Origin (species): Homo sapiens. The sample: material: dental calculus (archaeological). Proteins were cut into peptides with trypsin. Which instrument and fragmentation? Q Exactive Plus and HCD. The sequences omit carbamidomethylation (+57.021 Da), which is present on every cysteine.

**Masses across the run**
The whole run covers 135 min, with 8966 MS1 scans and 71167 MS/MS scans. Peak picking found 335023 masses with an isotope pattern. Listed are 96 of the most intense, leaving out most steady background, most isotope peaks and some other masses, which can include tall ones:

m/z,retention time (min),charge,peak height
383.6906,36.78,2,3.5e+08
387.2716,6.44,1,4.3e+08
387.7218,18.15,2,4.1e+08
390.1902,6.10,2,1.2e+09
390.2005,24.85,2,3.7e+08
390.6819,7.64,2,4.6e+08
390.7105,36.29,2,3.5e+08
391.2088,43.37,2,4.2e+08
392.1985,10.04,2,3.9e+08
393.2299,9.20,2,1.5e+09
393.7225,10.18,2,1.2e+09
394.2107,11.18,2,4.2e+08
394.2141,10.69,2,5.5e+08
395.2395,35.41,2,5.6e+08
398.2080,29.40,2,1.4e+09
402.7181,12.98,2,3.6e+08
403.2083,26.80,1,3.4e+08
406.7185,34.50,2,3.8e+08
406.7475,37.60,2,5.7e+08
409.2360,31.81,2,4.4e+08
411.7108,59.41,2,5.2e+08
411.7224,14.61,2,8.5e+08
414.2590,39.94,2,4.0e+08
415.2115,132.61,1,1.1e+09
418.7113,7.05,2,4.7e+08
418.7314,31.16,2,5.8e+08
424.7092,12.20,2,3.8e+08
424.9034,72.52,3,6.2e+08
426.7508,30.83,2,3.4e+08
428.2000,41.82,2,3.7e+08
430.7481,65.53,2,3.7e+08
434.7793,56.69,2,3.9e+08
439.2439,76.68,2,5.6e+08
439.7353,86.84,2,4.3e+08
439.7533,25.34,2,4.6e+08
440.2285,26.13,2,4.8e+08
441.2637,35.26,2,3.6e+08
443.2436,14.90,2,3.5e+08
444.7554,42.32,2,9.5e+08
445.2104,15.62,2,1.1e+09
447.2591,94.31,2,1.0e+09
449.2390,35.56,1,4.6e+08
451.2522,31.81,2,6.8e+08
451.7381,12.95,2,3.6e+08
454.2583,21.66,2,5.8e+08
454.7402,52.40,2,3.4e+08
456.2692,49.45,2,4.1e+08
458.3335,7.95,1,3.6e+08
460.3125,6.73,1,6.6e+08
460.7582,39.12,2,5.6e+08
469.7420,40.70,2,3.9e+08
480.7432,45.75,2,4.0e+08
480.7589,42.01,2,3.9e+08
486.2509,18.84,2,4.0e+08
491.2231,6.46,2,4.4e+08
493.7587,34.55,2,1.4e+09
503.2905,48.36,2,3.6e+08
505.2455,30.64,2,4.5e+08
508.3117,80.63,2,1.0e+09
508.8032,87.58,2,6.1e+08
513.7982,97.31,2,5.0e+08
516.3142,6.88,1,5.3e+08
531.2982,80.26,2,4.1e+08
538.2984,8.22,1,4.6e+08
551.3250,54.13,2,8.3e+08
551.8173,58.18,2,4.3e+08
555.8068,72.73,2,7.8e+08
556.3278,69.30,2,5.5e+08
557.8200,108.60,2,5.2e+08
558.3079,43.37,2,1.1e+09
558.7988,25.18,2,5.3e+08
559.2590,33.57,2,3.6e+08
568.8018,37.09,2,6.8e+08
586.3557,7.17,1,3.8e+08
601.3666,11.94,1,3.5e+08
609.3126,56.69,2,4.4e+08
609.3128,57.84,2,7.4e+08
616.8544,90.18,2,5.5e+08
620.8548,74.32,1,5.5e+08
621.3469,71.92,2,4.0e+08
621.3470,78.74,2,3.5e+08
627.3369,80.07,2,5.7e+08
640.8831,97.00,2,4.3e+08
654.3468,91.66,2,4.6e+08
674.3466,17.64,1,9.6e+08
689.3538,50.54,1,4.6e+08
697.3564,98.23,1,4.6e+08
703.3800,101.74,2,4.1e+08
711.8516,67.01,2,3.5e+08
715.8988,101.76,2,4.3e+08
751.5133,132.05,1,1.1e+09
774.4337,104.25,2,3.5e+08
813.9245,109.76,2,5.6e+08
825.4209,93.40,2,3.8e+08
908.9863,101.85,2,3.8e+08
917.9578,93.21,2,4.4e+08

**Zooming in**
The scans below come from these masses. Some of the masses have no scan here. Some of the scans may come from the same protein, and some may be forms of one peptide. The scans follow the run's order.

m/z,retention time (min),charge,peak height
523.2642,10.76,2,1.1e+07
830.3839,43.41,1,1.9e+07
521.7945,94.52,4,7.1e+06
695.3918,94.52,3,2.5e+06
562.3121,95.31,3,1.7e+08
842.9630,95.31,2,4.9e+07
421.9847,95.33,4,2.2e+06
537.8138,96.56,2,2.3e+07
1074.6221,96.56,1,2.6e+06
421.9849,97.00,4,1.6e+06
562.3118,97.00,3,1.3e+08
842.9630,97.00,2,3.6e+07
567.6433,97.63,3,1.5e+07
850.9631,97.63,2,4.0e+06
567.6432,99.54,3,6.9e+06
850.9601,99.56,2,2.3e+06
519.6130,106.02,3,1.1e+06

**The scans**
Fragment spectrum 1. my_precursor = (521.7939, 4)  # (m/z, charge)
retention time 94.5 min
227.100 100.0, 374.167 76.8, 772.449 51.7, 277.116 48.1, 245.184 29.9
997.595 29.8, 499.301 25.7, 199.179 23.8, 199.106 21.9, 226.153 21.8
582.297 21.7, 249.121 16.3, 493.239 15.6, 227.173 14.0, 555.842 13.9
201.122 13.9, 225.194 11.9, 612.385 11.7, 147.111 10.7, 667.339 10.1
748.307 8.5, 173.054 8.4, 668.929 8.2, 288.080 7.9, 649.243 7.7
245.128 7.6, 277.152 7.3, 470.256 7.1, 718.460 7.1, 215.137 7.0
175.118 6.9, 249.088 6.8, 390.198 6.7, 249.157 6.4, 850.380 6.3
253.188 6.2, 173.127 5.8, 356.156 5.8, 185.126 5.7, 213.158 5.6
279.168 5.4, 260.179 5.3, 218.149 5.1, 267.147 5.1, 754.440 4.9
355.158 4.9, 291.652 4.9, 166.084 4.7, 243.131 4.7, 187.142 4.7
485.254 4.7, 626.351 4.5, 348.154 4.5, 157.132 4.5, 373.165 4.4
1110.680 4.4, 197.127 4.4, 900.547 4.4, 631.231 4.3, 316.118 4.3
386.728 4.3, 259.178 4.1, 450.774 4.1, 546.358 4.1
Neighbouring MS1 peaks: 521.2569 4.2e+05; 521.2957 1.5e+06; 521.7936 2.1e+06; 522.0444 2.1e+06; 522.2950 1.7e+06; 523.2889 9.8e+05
Interpreted peaks: 147.111 y1; 218.149 y2; 546.358 y5; 772.449 y7; 386.728 y7^2; 900.547 y8; 450.774 y8^2; 997.595 y9; 499.301 y9^2; 1110.680 y10; 555.842 y10^2; 612.385 y11^2; 668.929 y12^2; 718.460 y13^2; 173.054 b2; 288.080 b3; 649.243 b6; 748.307 b7; 201.122 y2-17; 754.440 y7-18; 631.231 b6-18; 348.154 internal TM[Oxidation]V
Top candidate: GDDITM[Oxidation]VLILPKPEKSLAK (strong, 90%)
Protein: Antithrombin-III (SERPINC1, P01008)

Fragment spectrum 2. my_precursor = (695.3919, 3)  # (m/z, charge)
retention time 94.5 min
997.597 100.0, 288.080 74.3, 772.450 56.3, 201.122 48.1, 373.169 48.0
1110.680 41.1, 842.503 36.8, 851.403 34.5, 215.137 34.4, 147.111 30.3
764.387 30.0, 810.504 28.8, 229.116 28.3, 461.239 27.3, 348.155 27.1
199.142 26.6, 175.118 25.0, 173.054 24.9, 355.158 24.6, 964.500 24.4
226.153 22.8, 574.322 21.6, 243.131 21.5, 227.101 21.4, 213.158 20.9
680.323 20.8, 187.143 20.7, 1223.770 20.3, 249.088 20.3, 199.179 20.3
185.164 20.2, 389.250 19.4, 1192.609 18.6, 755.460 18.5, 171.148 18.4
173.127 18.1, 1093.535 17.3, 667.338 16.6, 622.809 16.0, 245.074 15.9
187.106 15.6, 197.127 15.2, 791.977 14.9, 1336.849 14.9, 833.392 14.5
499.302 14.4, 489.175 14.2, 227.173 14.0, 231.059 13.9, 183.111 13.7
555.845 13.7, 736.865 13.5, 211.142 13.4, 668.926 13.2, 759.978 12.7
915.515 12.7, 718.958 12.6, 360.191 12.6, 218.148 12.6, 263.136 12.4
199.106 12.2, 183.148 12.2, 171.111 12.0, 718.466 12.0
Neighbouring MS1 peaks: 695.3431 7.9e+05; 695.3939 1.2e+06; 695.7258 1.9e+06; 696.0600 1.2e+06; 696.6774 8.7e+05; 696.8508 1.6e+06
The same neutral mass as scan 1, in a different charge state and at about the same time. Recurring here: that scan's y2, y7, y9, y9^2, y10, y10^2, y12^2 and y13^2.
Interpreted peaks: 147.111 y1; 218.148 y2; 772.450 y7; 997.597 y9; 499.302 y9^2; 1110.680 y10; 555.845 y10^2; 1223.770 y11; 1336.849 y12; 668.926 y12^2; 718.466 y13^2; 791.977 y14^2; 842.503 y15^2; 173.054 b2; 288.080 b3; 201.122 y2-17; 759.978 y14-64^2; 810.504 y15-64^2; 348.155 internal TM[Oxidation]V; 360.191 internal M[Oxidation]VL; 461.239 internal ITM[Oxidation]V
Top candidate: GDDITM[Oxidation]VLILPKPEKSLAK (very strong, 99%)
Protein: Antithrombin-III (SERPINC1, P01008)

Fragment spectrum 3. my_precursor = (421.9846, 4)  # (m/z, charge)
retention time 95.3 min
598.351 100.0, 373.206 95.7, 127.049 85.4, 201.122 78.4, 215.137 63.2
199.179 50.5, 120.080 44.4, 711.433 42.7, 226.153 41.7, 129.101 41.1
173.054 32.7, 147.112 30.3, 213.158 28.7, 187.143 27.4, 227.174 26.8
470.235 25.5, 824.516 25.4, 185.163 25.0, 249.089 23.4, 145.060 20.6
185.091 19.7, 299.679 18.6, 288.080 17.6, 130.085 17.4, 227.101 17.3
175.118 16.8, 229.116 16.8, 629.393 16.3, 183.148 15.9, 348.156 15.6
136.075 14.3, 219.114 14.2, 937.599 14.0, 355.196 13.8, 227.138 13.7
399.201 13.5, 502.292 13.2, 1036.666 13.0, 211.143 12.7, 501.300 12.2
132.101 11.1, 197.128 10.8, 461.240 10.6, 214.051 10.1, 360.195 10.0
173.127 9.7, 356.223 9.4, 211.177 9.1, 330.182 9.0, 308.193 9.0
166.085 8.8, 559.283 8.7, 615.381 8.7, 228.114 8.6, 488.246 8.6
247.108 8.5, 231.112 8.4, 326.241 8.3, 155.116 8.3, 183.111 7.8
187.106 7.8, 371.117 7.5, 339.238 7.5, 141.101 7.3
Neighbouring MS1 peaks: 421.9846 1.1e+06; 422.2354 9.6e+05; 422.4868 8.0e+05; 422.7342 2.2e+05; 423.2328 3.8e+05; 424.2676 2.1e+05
Against scan 1, this peptide measures about 399.24 Da lighter. Shared peaks include that scan's b2, b3 and y1. Shifted by that mass, divided by the ion's charge: scan 1's y7 to 373.206 (y3 here), y7^2 to 187.106 (y3^2 here), y8 to 501.300 (y4 here), y9 to 598.351 (y5 here), y9^2 to 299.679 (y5^2 here).
Interpreted peaks: 147.112 y1; 373.206 y3; 187.106 y3^2; 501.300 y4; 598.351 y5; 299.679 y5^2; 711.433 y6; 356.223 y6^2; 824.516 y7; 937.599 y8; 1036.666 y9; 173.054 b2; 288.080 b3; 129.101 y1-18; 130.085 y1-17; 355.196 y3-18; 145.060 a2; 326.241 internal VLI; 339.238 internal LPK; 348.156 internal TM[Oxidation]V; 360.195 internal M[Oxidation]VL; 461.240 internal ITM[Oxidation]V
Top candidate: GDDITM[Oxidation]VLILPKPEK (very strong, 99%)
Protein: Antithrombin-III (SERPINC1, P01008)

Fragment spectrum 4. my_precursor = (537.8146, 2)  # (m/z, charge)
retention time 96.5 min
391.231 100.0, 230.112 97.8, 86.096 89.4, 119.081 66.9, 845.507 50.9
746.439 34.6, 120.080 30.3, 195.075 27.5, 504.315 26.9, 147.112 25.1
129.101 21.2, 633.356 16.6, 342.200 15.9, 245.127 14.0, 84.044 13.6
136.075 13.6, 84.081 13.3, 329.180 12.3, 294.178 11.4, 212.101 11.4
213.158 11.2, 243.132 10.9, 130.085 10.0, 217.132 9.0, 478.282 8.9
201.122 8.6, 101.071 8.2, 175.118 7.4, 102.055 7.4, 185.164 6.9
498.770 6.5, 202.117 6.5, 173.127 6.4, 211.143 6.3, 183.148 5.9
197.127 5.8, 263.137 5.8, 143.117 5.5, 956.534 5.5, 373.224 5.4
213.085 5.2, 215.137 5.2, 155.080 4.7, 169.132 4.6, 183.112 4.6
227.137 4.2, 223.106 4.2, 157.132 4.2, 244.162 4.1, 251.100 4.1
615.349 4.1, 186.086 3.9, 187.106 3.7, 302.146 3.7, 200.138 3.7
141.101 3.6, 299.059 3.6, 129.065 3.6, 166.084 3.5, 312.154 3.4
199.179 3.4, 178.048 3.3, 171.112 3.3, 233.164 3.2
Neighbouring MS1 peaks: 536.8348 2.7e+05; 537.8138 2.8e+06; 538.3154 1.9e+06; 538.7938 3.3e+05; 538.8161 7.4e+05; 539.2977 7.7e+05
Interpreted peaks: 147.112 y1; 294.178 y2; 391.231 y3; 504.315 y4; 633.356 y5; 746.439 y6; 845.507 y7; 230.112 b2; 329.180 b3; 129.101 y1-18; 130.085 y1-17; 615.349 y5-18; 956.534 y8-17; 478.282 y8-18^2; 212.101 b2-18; 213.085 b2-17; 312.154 b3-17; 202.117 a2; 183.148 internal LP-28; 185.164 internal VL-28; 211.143 internal LP; 213.158 internal VL; 215.137 internal LE-28; 217.132 internal PF-28; 243.132 internal LE; 245.127 internal PF; 342.200 internal VLE; 84.044 Imm-E-18; 84.081 Imm-K-17; 86.096 Imm-L/I; 101.071 Imm-Q; 102.055 Imm-E; 120.080 Imm-F
Top candidate: TQVLELPFK (very strong, 99%)
Protein: Antithrombin-III (SERPINC1, P01008)

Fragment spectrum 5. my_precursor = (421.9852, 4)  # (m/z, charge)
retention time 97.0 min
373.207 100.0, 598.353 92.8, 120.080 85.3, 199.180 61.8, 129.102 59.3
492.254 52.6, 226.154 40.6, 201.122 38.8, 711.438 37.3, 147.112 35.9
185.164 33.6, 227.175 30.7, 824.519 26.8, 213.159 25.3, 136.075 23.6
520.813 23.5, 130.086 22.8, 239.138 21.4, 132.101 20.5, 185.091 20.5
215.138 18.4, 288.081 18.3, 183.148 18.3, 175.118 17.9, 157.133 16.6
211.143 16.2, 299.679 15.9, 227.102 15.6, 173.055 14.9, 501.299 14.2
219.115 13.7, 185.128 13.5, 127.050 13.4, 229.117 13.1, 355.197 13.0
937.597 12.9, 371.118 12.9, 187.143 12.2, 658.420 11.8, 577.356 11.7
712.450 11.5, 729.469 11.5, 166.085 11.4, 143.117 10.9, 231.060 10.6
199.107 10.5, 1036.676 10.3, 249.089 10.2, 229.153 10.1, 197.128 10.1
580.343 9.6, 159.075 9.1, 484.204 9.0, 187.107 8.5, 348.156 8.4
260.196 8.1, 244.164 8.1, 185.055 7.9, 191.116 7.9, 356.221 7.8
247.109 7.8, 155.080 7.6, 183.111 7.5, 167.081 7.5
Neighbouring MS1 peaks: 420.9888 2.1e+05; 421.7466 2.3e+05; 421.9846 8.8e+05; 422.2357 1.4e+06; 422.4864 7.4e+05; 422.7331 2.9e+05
Same precursor as scan 3, but 2 min later. The peaks in common include scan 3's y4, y5, y5^2, y6, y6^2, y7, y8 and y9.
Interpreted peaks: 147.112 y1; 373.207 y3; 187.107 y3^2; 501.299 y4; 598.353 y5; 299.679 y5^2; 711.438 y6; 356.221 y6^2; 824.519 y7; 937.597 y8; 1036.676 y9; 173.055 b2; 288.081 b3; 129.102 y1-18; 130.086 y1-17; 355.197 y3-18; 580.343 y5-18; 484.204 b5-18; 348.156 internal TM[Oxidation]V
Top candidate: GDDITM[Oxidation]VLILPKPEK (very strong, 99%)
Protein: Antithrombin-III (SERPINC1, P01008)

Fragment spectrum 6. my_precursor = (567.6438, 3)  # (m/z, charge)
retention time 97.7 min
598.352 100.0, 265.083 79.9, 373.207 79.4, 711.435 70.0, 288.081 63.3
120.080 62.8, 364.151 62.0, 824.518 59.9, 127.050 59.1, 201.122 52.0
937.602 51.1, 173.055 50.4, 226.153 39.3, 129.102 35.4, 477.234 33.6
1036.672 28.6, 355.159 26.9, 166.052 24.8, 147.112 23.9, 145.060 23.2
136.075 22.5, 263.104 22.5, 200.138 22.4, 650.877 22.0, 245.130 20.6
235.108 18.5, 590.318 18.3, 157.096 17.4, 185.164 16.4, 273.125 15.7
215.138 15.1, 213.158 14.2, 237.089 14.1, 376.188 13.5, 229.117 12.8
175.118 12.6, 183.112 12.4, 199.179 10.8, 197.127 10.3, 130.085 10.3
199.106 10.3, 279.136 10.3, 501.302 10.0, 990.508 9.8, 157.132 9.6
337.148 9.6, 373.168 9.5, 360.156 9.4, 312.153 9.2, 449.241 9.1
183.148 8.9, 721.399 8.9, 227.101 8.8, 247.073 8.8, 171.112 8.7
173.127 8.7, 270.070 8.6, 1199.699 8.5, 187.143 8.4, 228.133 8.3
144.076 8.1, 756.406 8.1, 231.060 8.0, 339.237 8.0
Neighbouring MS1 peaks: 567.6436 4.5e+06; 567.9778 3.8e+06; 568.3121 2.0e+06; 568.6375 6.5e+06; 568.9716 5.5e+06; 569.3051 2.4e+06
Compared with scan 5, the neutral mass is about 16.00 Da heavier. Shared peaks include scan 5's y1, y3, y4, y5, y6, y7, y8 and y9.
Interpreted peaks: 147.112 y1; 373.207 y3; 501.302 y4; 598.352 y5; 711.435 y6; 824.518 y7; 937.602 y8; 1036.672 y9; 1199.699 y10; 650.877 y11^2; 173.055 b2; 288.081 b3; 129.102 y1-18; 130.085 y1-17; 270.070 b3-18; 145.060 a2; 339.237 internal LPK; 364.151 internal TM[Dioxidation]V; 376.188 internal M[Dioxidation]VL; 477.234 internal ITM[Dioxidation]V
Top candidate: GDDITM[Dioxidation]VLILPKPEK (strong, 90%)
Protein: Antithrombin-III (SERPINC1, P01008)

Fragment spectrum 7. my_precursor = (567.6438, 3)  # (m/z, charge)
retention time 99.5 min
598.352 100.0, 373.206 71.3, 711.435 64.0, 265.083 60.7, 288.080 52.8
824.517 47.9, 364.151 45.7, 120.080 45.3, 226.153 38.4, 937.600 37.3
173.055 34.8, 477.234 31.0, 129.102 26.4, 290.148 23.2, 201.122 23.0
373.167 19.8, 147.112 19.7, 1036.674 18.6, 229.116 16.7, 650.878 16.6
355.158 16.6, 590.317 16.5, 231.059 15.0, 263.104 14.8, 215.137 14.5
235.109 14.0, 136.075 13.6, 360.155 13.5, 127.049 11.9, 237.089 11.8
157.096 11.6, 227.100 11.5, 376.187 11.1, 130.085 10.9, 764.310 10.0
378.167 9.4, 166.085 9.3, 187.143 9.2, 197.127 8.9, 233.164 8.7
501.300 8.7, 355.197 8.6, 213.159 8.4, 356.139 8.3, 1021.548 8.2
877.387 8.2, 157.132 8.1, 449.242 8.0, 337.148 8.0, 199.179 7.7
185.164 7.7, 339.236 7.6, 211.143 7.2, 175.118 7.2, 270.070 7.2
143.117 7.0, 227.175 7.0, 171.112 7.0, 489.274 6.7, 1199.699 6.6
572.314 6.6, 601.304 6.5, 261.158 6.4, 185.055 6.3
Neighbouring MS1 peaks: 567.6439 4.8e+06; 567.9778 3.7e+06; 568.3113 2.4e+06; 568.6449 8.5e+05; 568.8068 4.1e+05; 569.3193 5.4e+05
Same precursor as scan 6, but 2 min later. The peaks in common include scan 6's y4, y5, y6, y7, y8, y9, y10 and y11^2.
Interpreted peaks: 147.112 y1; 373.206 y3; 501.300 y4; 598.352 y5; 711.435 y6; 824.517 y7; 937.600 y8; 1036.674 y9; 1199.699 y10; 650.878 y11^2; 173.055 b2; 288.080 b3; 764.310 b7; 877.387 b8; 129.102 y1-18; 130.085 y1-17; 355.197 y3-18; 270.070 b3-18; 185.164 internal VL-28; 187.143 internal IT-28; 197.127 internal IT-18; 199.179 internal LI-28; 201.122 internal DI-28; 211.143 internal LP; 213.159 internal VL; 215.137 internal IT; 226.153 internal PK; 227.100 internal PE; 227.175 internal LI; 229.116 internal DI; 231.059 internal DD; 235.109 internal M[Dioxidation]V-28; 237.089 internal TM[Dioxidation]-28; 263.104 internal M[Dioxidation]V; 265.083 internal TM[Dioxidation]; 339.236 internal LPK; 360.155 internal ITM[Dioxidation]-18; 364.151 internal TM[Dioxidation]V; 376.187 internal M[Dioxidation]VL; 378.167 internal ITM[Dioxidation]; 477.234 internal ITM[Dioxidation]V; 489.274 internal M[Dioxidation]VLI
Top candidate: GDDITM[Dioxidation]VLILPKPEK (strong, 90%)
Protein: Antithrombin-III (SERPINC1, P01008)

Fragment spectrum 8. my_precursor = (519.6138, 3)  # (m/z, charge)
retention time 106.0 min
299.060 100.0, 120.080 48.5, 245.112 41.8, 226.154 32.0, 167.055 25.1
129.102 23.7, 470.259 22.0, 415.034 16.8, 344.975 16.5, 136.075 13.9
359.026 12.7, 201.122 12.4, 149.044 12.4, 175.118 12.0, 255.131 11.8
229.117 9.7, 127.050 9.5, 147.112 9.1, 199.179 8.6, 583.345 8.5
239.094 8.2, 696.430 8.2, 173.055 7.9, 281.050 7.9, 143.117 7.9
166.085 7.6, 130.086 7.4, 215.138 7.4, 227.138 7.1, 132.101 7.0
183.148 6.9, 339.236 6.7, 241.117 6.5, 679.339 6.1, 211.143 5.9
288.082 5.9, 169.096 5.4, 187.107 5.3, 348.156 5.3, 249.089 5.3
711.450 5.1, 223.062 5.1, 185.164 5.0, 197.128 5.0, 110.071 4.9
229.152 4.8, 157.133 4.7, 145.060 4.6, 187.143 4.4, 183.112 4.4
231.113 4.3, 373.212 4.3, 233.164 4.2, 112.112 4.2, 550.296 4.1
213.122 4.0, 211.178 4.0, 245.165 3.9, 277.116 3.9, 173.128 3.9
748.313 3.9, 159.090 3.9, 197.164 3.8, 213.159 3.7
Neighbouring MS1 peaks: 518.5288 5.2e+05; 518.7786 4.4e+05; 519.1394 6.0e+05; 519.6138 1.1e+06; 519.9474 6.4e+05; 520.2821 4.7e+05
Compared with scan 3, the neutral mass is about 128.09 Da lighter. Shared peaks include that scan's b2 and b3. Moved by the same mass: that scan's y3 to 245.112 (y2 here), y4 to 373.212 (y3 here), y5 to 470.259 (y4 here), y6 to 583.345 (y5 here), y7 to 696.430 (y6 here).
Interpreted peaks: 245.112 y2; 373.212 y3; 187.107 y3^2; 470.259 y4; 583.345 y5; 696.430 y6; 173.055 b2; 288.082 b3; 748.313 b7; 145.060 a2
Top candidate: GDDITM[Oxidation]VLILPKPE (very strong, 99%)
Protein: Antithrombin-III (SERPINC1, P01008)

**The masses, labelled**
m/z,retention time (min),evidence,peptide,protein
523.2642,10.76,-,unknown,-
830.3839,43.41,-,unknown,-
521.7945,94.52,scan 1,GDDITM[Oxidation]VLILPKPEKSLAK,SERPINC1
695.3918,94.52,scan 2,GDDITM[Oxidation]VLILPKPEKSLAK,SERPINC1
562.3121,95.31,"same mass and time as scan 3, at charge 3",GDDITM[Oxidation]VLILPKPEK,SERPINC1
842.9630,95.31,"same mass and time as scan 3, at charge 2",GDDITM[Oxidation]VLILPKPEK,SERPINC1
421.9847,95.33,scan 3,GDDITM[Oxidation]VLILPKPEK,SERPINC1
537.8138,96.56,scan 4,TQVLELPFK,SERPINC1
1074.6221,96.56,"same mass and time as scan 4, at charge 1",TQVLELPFK,SERPINC1
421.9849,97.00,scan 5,GDDITM[Oxidation]VLILPKPEK,SERPINC1
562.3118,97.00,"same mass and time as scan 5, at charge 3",GDDITM[Oxidation]VLILPKPEK,SERPINC1
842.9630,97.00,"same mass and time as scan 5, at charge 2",GDDITM[Oxidation]VLILPKPEK,SERPINC1
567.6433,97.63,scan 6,GDDITM[Dioxidation]VLILPKPEK,SERPINC1
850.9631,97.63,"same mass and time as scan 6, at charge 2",GDDITM[Dioxidation]VLILPKPEK,SERPINC1
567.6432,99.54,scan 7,GDDITM[Dioxidation]VLILPKPEK,SERPINC1
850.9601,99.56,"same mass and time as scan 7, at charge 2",GDDITM[Dioxidation]VLILPKPEK,SERPINC1
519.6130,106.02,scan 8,GDDITM[Oxidation]VLILPKPE,SERPINC1

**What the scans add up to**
- Scans 1, 2, 3, 4, 5, 6, 7 and 8: 4 peptides of Antithrombin-III (SERPINC1, P01008). These scans cover residues 299-326 of its 464 residues.